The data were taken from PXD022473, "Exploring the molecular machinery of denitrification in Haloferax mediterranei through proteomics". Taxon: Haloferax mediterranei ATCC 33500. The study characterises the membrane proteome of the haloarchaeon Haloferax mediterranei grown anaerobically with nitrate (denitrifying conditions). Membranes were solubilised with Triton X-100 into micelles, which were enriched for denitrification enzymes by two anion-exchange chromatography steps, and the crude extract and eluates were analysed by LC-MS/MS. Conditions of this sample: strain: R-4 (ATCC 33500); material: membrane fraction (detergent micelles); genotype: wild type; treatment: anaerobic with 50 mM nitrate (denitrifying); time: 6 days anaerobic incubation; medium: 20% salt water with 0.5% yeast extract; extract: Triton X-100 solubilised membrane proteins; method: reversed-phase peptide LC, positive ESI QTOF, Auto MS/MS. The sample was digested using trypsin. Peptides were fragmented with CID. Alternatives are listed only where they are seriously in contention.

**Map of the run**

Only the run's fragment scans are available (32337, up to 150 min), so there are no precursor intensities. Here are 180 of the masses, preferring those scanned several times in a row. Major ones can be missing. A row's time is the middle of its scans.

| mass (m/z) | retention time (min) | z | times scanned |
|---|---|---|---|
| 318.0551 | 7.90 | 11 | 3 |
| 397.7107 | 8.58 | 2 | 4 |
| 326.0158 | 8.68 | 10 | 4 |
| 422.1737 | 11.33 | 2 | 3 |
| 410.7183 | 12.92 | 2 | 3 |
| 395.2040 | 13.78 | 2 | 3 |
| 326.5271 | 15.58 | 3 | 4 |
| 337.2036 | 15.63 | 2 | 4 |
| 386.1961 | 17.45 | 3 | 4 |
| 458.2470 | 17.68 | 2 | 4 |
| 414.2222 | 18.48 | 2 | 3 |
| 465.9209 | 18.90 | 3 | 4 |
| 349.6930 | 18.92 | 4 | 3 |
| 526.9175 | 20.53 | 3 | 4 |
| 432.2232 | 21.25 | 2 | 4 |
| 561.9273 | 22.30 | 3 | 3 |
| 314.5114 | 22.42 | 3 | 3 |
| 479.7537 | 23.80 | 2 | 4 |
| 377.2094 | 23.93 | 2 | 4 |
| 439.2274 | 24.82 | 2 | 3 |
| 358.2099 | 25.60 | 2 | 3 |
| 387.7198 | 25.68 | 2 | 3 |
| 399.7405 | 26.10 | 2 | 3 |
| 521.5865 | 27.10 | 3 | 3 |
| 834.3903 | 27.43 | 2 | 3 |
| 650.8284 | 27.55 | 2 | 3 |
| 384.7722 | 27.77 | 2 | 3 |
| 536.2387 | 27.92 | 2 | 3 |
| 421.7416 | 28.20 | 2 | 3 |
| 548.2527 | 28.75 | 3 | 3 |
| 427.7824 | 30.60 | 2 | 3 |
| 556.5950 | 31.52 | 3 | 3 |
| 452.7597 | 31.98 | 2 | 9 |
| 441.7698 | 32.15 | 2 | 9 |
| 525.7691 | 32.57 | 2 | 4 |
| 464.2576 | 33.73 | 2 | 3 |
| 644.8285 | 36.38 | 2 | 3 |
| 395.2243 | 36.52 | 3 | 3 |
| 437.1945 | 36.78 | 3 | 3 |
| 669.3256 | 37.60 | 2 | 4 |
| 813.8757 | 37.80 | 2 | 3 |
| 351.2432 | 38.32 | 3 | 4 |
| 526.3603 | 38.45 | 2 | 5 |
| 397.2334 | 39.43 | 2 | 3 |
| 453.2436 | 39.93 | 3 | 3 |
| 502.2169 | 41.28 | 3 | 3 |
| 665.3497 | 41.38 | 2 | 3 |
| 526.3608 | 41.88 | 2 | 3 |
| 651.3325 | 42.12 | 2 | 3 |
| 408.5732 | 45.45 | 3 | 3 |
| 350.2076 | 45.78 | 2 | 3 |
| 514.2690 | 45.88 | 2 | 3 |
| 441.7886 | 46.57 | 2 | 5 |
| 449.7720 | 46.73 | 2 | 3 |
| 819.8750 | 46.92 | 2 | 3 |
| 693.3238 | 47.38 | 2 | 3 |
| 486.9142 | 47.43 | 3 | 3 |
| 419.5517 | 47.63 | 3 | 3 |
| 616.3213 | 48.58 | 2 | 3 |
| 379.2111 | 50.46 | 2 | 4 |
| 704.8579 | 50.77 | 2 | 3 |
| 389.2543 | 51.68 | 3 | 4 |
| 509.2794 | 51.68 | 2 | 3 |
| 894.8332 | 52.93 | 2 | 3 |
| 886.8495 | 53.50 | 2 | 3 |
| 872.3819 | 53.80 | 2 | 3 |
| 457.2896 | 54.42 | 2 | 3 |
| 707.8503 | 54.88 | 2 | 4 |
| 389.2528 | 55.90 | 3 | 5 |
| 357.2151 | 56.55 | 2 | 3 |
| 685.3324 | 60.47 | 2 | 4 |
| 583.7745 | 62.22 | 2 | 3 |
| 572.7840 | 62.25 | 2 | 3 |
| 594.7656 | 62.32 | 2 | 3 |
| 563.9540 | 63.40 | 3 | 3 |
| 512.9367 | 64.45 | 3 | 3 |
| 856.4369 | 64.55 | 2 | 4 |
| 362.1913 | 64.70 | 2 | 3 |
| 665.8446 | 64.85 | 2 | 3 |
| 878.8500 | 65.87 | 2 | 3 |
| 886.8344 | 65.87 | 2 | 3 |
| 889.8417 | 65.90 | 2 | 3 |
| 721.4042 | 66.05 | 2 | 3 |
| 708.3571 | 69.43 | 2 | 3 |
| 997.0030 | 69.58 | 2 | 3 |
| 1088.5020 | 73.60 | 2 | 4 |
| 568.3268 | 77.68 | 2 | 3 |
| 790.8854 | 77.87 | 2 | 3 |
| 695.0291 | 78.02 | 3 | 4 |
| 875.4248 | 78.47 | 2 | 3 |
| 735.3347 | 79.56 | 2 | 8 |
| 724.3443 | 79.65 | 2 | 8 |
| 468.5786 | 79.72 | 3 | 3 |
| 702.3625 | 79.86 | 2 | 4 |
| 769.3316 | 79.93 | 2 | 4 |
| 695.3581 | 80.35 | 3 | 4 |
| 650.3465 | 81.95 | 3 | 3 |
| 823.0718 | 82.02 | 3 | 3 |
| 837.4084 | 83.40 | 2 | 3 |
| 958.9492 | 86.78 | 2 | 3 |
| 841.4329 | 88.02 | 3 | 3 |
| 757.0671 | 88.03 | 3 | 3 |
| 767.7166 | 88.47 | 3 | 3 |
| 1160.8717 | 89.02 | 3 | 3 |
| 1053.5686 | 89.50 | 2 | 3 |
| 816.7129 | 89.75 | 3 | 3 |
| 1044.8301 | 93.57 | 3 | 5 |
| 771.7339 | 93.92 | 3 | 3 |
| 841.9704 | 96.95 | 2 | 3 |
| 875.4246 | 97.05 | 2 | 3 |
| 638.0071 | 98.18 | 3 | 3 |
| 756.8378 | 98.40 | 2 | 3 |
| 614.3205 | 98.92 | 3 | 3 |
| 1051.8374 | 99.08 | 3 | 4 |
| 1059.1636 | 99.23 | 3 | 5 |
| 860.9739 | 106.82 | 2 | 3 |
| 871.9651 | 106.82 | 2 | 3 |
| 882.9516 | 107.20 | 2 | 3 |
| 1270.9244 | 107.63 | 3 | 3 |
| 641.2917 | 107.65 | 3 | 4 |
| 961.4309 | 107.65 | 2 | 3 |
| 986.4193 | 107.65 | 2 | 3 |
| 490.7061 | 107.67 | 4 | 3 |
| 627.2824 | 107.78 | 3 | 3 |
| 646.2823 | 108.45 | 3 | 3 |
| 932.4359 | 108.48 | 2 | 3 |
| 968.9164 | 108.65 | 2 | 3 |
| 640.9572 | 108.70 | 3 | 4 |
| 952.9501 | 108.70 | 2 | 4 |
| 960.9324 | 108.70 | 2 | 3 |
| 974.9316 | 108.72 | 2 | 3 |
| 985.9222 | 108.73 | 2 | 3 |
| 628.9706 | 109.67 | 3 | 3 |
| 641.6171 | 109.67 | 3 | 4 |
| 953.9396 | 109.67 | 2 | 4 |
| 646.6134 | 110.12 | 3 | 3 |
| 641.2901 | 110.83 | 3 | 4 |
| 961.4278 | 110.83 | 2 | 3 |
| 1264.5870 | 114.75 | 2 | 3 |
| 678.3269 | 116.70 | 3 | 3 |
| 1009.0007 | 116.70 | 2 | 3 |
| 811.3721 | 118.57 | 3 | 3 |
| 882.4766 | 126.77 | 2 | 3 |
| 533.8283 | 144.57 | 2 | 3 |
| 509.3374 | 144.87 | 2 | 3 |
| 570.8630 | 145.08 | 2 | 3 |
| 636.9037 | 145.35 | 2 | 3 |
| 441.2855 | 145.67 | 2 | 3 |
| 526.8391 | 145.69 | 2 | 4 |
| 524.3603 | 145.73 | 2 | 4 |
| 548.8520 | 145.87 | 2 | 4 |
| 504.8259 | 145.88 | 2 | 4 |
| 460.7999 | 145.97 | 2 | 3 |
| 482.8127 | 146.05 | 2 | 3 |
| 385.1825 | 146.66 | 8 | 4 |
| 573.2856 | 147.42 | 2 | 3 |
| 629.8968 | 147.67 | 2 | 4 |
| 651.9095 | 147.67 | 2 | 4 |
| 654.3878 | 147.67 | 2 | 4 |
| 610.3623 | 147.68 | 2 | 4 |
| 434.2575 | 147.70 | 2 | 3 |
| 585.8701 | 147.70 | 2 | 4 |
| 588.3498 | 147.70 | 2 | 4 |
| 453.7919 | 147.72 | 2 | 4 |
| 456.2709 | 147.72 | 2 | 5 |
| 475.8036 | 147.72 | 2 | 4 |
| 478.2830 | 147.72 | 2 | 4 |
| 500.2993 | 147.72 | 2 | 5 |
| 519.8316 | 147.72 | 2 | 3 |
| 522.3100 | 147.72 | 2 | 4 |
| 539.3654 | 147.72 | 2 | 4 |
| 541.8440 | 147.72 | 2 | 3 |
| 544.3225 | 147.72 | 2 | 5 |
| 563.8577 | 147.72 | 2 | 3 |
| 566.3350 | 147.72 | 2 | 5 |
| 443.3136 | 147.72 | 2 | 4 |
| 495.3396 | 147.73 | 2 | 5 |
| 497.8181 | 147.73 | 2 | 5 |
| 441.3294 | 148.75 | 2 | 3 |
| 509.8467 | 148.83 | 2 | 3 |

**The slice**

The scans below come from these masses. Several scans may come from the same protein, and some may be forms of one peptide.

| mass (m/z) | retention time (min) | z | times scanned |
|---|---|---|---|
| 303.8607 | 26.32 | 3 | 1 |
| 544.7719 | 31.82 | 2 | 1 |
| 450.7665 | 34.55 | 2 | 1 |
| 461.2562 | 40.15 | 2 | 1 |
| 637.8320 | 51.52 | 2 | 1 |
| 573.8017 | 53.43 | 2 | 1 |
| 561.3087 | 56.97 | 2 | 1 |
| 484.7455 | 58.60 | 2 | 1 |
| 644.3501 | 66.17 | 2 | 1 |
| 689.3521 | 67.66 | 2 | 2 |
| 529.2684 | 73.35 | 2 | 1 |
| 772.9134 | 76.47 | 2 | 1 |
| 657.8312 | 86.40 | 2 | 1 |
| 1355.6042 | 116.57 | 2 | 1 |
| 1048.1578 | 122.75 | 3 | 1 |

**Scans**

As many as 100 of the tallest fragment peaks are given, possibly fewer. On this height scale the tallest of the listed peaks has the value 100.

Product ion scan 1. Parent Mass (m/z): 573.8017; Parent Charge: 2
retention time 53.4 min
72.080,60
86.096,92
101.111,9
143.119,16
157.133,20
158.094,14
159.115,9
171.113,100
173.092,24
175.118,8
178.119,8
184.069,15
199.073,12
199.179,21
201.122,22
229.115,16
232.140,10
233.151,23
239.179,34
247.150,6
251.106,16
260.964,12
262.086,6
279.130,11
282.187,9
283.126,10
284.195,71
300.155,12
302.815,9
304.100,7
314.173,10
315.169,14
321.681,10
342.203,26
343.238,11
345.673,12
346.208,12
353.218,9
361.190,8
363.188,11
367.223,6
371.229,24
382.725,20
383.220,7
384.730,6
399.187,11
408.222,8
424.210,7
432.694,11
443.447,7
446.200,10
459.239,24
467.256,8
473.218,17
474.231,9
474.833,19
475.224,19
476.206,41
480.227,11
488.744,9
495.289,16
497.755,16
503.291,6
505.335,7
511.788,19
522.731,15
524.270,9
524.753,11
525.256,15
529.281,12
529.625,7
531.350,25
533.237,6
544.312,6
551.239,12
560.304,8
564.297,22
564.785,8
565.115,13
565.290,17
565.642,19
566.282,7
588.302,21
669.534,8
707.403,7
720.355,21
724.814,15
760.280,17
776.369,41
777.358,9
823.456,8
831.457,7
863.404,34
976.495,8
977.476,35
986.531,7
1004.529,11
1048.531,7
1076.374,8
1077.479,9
Top hit: VALSGMLENGR
Est. probability: 0.99
Alternative assignments: nothing close
Source protein: Polysaccharide biosynthesis protein (tp57, I3R4Y7)
Peak assignments: 175.118 = y1 | 232.140 = y2 | 475.224 = y4 | 588.302 = y5 | 776.369 = y7 | 863.404 = y8 | 976.495 = y9 | 488.744 = y9^2 | 524.270 = y10^2 | 171.113 = b2 | 284.195 = b3 | 371.229 = b4 | 158.094 = y1-17 | 480.227 = y9-17^2 | 353.218 = b4-18 | 143.119 = a2 | 564.785 = p-18^2 | 565.290 = p-17^2 | 72.080 = Imm-V | 86.096 = Imm-L/I

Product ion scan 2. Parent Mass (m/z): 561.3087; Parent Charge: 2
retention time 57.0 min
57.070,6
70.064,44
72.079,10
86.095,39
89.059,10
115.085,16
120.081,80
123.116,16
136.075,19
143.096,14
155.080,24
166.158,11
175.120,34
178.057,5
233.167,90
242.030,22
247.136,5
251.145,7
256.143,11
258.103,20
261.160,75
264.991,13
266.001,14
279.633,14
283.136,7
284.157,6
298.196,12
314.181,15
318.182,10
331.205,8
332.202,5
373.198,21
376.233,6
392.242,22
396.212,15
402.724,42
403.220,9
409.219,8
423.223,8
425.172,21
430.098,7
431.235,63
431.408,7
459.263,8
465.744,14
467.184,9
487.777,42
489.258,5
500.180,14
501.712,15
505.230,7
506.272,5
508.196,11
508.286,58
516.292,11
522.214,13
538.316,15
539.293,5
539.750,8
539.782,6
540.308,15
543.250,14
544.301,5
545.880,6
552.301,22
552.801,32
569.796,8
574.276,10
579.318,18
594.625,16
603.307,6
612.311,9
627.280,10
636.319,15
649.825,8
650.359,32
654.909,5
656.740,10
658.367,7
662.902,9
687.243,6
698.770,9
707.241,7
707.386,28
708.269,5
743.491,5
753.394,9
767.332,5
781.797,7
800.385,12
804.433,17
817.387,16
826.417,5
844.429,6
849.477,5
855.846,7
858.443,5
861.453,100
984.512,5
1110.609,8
Top hit: FLGPGAAGIYR
Est. probability: 0.99
Alternative assignments: nothing close
Source protein: Polysaccharide biosynthesis protein (tp57, I3R4Y7)
Peak assignments: 175.120 = y1 | 508.286 = y4 | 579.318 = y5 | 650.359 = y6 | 707.386 = y7 | 804.433 = y8 | 402.724 = y8^2 | 861.453 = y9 | 431.235 = y9^2 | 487.777 = y10^2 | 261.160 = b2 | 318.182 = b3 | 844.429 = y9-17 | 233.167 = a2 | 552.301 = p-18^2 | 552.801 = p-17^2 | 155.080 = internal GP | 70.064 = Imm-P | 86.095 = Imm-L/I | 120.081 = Imm-F | 136.075 = Imm-Y

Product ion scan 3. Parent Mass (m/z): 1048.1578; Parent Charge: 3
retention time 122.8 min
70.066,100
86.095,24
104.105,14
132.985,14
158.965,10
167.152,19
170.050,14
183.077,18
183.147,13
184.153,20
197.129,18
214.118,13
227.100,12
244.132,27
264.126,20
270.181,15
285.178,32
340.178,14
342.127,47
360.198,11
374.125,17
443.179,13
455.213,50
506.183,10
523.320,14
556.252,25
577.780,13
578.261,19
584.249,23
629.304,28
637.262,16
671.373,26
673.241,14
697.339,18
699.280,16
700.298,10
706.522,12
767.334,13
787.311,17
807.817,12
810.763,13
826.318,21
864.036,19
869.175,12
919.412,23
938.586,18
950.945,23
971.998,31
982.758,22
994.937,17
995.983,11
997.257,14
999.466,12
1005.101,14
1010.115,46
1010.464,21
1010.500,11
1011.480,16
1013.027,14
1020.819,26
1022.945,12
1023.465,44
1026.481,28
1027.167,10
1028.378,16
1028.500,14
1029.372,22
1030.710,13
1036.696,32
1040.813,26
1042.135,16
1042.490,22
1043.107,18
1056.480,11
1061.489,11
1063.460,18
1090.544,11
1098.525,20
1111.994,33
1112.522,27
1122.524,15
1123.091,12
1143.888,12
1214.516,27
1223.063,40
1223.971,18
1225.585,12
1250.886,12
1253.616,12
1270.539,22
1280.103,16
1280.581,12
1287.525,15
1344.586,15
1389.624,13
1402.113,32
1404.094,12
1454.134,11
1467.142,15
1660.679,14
Top hit: none found

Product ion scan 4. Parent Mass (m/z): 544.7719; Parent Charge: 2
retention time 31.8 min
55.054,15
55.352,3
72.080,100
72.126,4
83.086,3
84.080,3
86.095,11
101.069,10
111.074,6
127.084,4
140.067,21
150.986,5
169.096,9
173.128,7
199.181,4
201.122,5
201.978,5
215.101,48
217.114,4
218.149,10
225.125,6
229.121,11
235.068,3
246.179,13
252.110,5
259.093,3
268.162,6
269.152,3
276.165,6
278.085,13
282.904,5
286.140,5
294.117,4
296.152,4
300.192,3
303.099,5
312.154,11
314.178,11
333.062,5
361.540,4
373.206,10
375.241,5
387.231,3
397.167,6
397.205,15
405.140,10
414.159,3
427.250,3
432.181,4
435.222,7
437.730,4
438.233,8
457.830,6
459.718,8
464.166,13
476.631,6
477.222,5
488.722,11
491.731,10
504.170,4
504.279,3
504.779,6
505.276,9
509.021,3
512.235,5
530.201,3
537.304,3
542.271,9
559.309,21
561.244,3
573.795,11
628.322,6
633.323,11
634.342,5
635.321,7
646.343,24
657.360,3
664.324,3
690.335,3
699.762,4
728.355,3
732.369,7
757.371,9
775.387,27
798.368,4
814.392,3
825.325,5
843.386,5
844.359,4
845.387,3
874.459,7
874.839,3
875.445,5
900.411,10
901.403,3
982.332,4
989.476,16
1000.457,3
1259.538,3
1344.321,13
Top hit: VDVESPTDVK
Est. probability: 0.90
Alternative assignments: nothing close
Source protein: Transcriptional regulator (trh5, I3R6U7)
Peak assignments: 246.179 = y2 | 559.309 = y5 | 646.343 = y6 | 775.387 = y7 | 874.459 = y8 | 437.730 = y8^2 | 989.476 = y9 | 215.101 = b2 | 728.355 = b7 | 843.386 = b8 | 628.322 = y6-18 | 757.371 = y7-18 | 512.235 = b5-18 | 286.140 = internal SPT | 72.080 = Imm-V | 84.080 = Imm-K-17

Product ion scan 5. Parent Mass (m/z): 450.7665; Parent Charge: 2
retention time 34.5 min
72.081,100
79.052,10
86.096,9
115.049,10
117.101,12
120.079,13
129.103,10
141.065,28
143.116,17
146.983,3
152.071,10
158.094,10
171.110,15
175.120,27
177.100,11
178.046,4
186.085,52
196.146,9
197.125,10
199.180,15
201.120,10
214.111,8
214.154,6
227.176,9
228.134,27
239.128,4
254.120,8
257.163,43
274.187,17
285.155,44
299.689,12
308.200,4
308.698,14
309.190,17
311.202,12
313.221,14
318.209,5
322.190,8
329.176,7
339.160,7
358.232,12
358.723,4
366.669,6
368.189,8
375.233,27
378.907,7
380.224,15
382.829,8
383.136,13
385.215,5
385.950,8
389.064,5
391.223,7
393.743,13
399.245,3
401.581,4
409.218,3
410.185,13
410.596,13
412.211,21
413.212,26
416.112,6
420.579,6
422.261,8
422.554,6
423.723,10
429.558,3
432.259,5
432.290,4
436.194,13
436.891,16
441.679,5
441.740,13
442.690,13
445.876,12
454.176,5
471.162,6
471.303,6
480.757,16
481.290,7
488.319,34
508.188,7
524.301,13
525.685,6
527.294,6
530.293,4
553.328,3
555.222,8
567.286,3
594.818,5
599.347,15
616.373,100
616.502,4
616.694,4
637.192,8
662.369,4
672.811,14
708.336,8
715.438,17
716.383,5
Top hit: GGAVQITVR
Est. probability: 0.99
Alternative assignments: nothing close
Source protein: PGF-CTERM sorting domain-containing protein (HFX_1103, I3R3K9)
Peak assignments: 175.120 = y1 | 274.187 = y2 | 375.233 = y3 | 488.319 = y4 | 616.373 = y5 | 308.698 = y5^2 | 715.438 = y6 | 358.232 = y6^2 | 393.743 = y7^2 | 422.261 = y8^2 | 115.049 = b2 | 186.085 = b3 | 285.155 = b4 | 413.212 = b5 | 257.163 = y2-17 | 599.347 = y5-17 | 299.689 = y5-18^2 | 158.094 = a3 | 385.215 = a5 | 228.134 = internal VQ | 72.081 = Imm-V | 86.096 = Imm-L/I

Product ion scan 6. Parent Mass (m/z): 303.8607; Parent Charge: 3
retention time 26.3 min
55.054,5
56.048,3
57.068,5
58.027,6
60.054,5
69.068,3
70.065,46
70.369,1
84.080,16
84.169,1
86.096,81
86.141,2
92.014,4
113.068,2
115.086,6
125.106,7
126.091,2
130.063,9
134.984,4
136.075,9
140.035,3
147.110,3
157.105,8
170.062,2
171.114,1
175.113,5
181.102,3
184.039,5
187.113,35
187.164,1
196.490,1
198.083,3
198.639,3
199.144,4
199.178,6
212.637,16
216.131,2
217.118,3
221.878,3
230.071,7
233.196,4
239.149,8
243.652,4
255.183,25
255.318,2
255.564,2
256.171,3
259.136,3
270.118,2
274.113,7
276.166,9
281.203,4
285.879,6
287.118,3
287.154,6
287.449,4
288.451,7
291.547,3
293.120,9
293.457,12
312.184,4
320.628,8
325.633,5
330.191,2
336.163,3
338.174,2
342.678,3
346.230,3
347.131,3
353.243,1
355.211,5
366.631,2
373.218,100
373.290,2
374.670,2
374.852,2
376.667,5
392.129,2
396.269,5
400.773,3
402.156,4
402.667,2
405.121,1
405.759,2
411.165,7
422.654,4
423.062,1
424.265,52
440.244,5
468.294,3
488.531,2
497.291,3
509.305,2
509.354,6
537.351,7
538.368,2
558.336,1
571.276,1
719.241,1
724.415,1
Top hit: VRPALPTR
Est. probability: 0.65
Alternative assignments: something else (0.35)
Source protein: Polysaccharide biosynthesis protein (tp57, I3R4Y7), if the peptide is right
Peak assignments: 276.166 = y2 | 373.218 = y3 | 187.113 = y3^2 | 243.652 = y4^2 | 424.265 = b4 | 212.637 = b4^2 | 537.351 = b5 | 259.136 = y2-17 | 355.211 = y3-18 | 468.294 = y4-18 | 239.149 = b2-17 | 396.269 = a4 | 509.354 = a5 | 70.065 = Imm-P | 86.096 = Imm-L/I

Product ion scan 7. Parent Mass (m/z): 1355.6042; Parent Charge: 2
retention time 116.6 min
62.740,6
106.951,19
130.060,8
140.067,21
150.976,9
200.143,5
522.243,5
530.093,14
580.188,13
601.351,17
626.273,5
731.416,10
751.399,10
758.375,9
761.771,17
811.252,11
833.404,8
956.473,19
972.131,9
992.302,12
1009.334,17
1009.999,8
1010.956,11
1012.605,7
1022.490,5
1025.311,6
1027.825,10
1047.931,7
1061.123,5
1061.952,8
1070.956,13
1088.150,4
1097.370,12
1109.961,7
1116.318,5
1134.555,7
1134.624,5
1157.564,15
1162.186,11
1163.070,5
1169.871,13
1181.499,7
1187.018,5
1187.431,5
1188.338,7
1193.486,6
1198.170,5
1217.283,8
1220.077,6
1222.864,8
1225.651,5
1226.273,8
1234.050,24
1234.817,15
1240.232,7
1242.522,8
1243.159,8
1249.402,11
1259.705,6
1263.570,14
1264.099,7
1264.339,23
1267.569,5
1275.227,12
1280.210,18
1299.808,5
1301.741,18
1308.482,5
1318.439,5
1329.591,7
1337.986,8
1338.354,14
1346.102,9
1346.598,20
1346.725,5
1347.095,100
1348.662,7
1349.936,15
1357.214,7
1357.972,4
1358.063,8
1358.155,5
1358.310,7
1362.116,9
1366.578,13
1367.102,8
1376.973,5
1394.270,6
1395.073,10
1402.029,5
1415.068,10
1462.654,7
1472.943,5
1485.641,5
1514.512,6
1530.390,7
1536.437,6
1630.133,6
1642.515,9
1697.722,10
Top hit: unidentified

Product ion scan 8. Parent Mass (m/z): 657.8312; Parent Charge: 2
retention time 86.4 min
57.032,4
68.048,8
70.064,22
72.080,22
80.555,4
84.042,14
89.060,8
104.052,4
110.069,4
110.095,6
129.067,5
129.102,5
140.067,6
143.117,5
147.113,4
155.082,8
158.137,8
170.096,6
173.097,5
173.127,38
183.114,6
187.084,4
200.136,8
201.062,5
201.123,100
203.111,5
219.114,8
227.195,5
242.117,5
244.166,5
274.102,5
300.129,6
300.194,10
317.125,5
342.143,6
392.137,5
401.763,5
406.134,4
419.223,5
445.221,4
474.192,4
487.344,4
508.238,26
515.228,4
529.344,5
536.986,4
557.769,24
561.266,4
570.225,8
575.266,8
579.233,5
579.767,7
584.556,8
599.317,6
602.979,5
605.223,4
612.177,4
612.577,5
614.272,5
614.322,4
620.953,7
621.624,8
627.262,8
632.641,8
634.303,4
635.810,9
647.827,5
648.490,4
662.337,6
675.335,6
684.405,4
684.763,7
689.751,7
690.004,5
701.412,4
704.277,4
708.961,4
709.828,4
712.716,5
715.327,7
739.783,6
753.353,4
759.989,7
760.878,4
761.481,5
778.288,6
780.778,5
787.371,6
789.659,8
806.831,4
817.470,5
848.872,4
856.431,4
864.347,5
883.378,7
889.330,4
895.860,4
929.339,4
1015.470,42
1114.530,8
Top hit: none found

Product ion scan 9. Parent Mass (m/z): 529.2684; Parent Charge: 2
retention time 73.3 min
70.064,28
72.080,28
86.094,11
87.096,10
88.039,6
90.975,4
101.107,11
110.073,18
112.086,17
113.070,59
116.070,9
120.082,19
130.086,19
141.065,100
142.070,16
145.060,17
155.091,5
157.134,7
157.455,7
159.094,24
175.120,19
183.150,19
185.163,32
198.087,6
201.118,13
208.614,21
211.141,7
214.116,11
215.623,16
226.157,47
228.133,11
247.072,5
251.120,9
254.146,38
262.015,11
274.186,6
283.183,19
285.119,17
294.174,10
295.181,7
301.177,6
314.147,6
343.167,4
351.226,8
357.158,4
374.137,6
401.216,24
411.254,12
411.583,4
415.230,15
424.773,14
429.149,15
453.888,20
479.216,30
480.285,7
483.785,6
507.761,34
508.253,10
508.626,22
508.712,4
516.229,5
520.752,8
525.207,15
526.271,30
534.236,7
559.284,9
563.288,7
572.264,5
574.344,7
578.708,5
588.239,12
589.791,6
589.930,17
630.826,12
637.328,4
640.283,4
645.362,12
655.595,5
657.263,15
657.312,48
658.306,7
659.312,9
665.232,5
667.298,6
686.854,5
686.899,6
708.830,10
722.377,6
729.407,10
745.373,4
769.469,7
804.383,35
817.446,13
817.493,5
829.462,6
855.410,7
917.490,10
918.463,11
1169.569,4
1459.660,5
Top hit: (+43.01)-PLFMDVHR
Est. probability: 0.90
Alternative assignments: nothing close
Source protein: DUF4242 domain-containing protein (C439_17988, M0IN12)
Peak assignments: 175.120 = y1 | 411.254 = y3 | 526.271 = y4 | 657.312 = y5 | 804.383 = y6 | 141.065 = b1 | 254.146 = b2 | 401.216 = b3 | 508.253 = y4-18 | 640.283 = y5-17 | 113.070 = a1 | 226.157 = a2 | 520.752 = p-17^2 | 70.064 = Imm-P | 72.080 = Imm-V | 86.094 = Imm-L/I | 88.039 = Imm-D | 110.073 = Imm-H | 112.086 = Imm-R-17 | 120.082 = Imm-F | 142.070 = b1 iso1

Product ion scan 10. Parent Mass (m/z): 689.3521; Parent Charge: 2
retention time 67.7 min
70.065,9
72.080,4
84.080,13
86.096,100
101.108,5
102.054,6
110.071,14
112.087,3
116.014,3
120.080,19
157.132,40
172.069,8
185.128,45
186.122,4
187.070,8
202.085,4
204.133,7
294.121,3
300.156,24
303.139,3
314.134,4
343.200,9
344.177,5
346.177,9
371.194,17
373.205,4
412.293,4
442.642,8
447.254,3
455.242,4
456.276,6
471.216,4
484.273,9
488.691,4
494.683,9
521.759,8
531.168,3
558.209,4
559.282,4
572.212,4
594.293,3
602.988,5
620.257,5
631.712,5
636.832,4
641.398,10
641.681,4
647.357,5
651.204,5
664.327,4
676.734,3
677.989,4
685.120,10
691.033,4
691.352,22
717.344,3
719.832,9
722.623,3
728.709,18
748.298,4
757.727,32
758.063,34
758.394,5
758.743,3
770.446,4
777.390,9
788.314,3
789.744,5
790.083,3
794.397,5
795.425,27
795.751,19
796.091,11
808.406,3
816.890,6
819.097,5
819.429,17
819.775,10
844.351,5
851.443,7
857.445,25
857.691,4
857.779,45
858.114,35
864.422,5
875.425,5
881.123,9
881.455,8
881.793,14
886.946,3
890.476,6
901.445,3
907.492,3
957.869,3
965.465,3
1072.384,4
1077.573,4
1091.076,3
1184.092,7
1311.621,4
Top hit: none found
Several fragments fit a peptide of similar m/z: LADALSDEARPDAVAPLAAHEPVAAVGK, charge 4, m/z 689.36; its peaks: 185.128 = b2 | 204.133 = y2 | 300.156 = b3 | 371.194 = b4 | 484.273 = b5 | 641.398 = y7 | 770.446 = y8

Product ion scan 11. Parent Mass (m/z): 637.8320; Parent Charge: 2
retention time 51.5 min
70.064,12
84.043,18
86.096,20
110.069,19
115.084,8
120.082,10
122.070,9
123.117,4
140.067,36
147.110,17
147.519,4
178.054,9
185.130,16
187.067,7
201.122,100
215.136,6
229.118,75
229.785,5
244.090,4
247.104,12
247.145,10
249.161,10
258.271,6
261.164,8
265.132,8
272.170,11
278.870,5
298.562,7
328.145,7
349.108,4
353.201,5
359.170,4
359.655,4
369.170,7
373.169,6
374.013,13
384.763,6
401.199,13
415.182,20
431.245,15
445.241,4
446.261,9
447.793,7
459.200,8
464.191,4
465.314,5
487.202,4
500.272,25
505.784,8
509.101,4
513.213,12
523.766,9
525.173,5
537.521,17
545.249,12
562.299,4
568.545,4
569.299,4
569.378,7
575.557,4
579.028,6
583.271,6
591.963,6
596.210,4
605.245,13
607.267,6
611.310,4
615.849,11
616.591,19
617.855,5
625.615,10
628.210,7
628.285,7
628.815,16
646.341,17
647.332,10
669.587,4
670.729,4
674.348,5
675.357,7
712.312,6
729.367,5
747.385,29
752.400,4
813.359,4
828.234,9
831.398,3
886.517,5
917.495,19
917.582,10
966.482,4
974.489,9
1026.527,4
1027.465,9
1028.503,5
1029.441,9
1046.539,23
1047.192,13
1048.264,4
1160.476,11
Top hit: DIEGLTAEEAVK
Est. probability: 0.90
Alternative assignments: nothing close
Source protein: DUF4242 domain-containing protein (C439_17988, M0IN12)
Peak assignments: 147.110 = y1 | 446.261 = y4 | 646.341 = y6 | 747.385 = y7 | 917.495 = y9 | 1046.539 = y10 | 523.766 = y10^2 | 229.118 = b2 | 415.182 = b4 | 729.367 = y7-18 | 611.310 = b6-18 | 201.122 = a2 | 628.815 = p-18^2 | 86.096 = Imm-L/I

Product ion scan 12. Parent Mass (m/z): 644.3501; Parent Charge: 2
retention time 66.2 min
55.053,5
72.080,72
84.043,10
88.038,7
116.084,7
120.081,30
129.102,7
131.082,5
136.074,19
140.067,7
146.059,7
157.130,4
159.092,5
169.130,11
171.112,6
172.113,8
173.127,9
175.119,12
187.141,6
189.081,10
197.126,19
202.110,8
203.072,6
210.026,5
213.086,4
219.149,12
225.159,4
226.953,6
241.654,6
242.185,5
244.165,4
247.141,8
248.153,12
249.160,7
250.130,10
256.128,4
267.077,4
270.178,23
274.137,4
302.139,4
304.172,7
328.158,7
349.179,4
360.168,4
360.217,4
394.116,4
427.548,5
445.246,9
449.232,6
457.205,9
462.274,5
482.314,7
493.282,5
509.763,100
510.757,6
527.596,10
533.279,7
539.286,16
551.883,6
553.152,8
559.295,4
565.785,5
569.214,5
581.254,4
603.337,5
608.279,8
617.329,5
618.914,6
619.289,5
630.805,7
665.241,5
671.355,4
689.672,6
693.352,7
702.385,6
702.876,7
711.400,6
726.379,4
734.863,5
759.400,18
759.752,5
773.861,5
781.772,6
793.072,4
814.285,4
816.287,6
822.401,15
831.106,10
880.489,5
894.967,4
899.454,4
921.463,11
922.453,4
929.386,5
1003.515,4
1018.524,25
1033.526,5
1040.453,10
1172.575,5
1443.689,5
Top hit: LGVPVEMISNTK
Est. probability: 0.99
Alternative assignments: nothing close
Source protein: Lysine--tRNA ligase (lysS, I3R5Y4)
Peak assignments: 449.232 = y4 | 693.352 = y6 | 822.401 = y7 | 921.463 = y8 | 1018.524 = y9 | 509.763 = y9^2 | 559.295 = y10^2 | 171.112 = b2 | 270.178 = b3 | 726.379 = b7 | 129.102 = y1-18 | 242.185 = a3 | 457.205 = internal PVEM | 72.080 = Imm-V | 84.043 = Imm-E-18

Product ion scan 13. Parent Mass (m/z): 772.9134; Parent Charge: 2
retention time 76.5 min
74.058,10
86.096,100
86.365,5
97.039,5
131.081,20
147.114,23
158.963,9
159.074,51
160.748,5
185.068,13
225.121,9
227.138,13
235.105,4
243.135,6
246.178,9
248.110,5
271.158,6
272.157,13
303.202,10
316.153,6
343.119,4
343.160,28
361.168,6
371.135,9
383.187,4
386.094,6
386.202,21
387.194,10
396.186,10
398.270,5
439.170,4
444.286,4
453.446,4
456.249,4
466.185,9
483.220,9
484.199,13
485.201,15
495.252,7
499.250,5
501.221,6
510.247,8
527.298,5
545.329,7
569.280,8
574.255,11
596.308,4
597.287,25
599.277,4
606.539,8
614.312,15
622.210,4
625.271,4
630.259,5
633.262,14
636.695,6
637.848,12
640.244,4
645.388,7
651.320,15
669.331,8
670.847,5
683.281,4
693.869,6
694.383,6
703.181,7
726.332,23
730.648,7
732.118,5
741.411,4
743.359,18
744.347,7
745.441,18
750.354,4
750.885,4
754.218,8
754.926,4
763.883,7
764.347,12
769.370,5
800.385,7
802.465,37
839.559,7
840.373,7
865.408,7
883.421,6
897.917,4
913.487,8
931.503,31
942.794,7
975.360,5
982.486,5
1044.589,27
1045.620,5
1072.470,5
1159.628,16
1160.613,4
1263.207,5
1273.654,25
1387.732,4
Top hit: SALNDIEGTVELGVK
Est. probability: 0.99
Alternative assignments: nothing close
Source protein: Gas vesicle protein F (gvpF, Q02231)
Peak assignments: 147.114 = y1 | 246.178 = y2 | 303.202 = y3 | 545.329 = y5 | 745.441 = y7 | 802.465 = y8 | 931.503 = y9 | 1044.589 = y10 | 1159.628 = y11 | 1273.654 = y12 | 693.869 = y13^2 | 159.074 = b2 | 272.157 = b3 | 386.202 = b4 | 501.221 = b5 | 614.312 = b6 | 743.359 = b7 | 800.385 = b8 | 913.487 = y9-18 | 483.220 = b5-18 | 484.199 = b5-17 | 596.308 = b6-18 | 597.287 = b6-17 | 726.332 = b7-17 | 883.421 = b9-18 | 982.486 = b10-18 | 131.081 = a2 | 225.121 = internal IE-18 | 243.135 = internal IE | 343.160 = internal LND | 74.058 = Imm-T | 86.096 = Imm-L/I

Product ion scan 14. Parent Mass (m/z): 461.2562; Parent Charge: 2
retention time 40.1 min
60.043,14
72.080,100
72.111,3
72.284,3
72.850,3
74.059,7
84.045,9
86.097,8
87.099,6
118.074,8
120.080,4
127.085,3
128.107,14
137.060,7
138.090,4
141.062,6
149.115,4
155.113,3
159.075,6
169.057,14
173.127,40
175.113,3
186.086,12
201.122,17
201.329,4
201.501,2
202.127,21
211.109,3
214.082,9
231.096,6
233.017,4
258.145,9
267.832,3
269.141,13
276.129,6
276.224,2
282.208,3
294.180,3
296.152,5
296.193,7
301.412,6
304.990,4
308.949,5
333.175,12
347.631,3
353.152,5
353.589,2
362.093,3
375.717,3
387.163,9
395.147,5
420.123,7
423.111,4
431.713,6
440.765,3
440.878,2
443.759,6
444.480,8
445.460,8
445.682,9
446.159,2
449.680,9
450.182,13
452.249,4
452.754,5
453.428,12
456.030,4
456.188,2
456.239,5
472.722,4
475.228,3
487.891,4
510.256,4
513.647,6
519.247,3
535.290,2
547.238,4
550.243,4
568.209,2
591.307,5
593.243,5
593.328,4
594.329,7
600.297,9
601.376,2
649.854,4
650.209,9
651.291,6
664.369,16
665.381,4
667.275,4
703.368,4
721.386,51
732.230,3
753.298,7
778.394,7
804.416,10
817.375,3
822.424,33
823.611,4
Top hit: VTGAFLEGK
Est. probability: 0.60
Alternative assignments: something else (0.40)
Source protein: Polysaccharide biosynthesis protein (tp57, I3R4Y7), if the peptide is right
Peak assignments: 333.175 = y3 | 593.328 = y5 | 664.369 = y6 | 721.386 = y7 | 822.424 = y8 | 201.122 = b2 | 258.145 = b3 | 703.368 = y7-18 | 804.416 = y8-18 | 173.127 = a2 | 452.249 = p-18^2 | 72.080 = Imm-V | 74.059 = Imm-T | 84.045 = Imm-E-18 | 86.097 = Imm-L/I | 120.080 = Imm-F

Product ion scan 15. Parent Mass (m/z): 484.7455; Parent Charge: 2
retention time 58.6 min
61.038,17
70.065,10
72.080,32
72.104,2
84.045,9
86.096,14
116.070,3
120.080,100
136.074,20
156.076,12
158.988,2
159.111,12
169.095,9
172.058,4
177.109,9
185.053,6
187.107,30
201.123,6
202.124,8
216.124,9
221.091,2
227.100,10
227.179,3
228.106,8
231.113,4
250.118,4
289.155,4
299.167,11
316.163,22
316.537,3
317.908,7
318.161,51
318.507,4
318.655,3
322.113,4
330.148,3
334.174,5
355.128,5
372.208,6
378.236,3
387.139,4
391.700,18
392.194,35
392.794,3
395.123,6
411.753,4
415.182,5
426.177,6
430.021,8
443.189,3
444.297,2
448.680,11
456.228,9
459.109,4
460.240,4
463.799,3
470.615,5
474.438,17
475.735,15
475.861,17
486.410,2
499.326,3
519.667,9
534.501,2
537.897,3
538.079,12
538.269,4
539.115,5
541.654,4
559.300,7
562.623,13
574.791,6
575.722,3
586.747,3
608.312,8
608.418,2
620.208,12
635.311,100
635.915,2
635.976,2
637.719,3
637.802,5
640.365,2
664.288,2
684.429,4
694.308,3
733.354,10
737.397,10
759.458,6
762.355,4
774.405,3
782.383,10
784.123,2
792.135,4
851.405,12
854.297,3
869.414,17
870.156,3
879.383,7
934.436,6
Top hit: VSFPEFSR
Est. probability: 0.95
Alternative assignments: nothing close
Source protein: Polysaccharide biosynthesis protein (tp57, I3R4Y7)
Peak assignments: 538.269 = y4 | 635.311 = y5 | 318.161 = y5^2 | 782.383 = y6 | 391.700 = y6^2 | 869.414 = y7 | 187.107 = b2 | 334.174 = b3 | 392.194 = y3-17 | 851.405 = y7-18 | 169.095 = b2-18 | 316.163 = b3-18 | 159.111 = a2 | 475.735 = p-18^2 | 70.065 = Imm-P | 72.080 = Imm-V | 84.045 = Imm-E-18 | 120.080 = Imm-F

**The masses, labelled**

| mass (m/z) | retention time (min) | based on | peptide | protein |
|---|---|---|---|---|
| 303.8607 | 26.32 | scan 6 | VRPALPTR (uncertain) | tp57, if the peptide is right |
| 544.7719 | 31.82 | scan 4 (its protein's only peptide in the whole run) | VDVESPTDVK | trh5 (rests on one peptide) |
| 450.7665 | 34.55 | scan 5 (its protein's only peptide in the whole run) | GGAVQITVR | PGF-CTERM sorting domain-containing protein (I3R3K9) (rests on one peptide) |
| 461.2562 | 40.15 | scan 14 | VTGAFLEGK (uncertain) | tp57, if the peptide is right |
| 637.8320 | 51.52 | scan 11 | DIEGLTAEEAVK | DUF4242 domain-containing protein (M0IN12) |
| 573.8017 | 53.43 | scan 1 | VALSGMLENGR | tp57 |
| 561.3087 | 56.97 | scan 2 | FLGPGAAGIYR | tp57 |
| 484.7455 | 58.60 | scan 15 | VSFPEFSR | tp57 |
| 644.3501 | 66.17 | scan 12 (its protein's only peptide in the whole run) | LGVPVEMISNTK | lysS (rests on one peptide) |
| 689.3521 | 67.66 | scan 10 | no label | - |
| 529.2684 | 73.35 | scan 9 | (+43.01)-PLFMDVHR | DUF4242 domain-containing protein (M0IN12) |
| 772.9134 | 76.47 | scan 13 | SALNDIEGTVELGVK | gvpF |
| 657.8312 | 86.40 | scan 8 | no label | - |
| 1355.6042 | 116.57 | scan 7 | no label | - |
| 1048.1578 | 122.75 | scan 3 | no label | - |

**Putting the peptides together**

- Scans 1, 2 and 15: 3 peptides of Polysaccharide biosynthesis protein (tp57, I3R4Y7). These scans cover residues 136-146, 230-240 and 259-266 of its 487 residues. Scans 6 and 14 may belong here too.
- Scans 9 and 11: 2 peptides of DUF4242 domain-containing protein (C439_17988, M0IN12). These scans cover residues 2-21 of its 83 residues.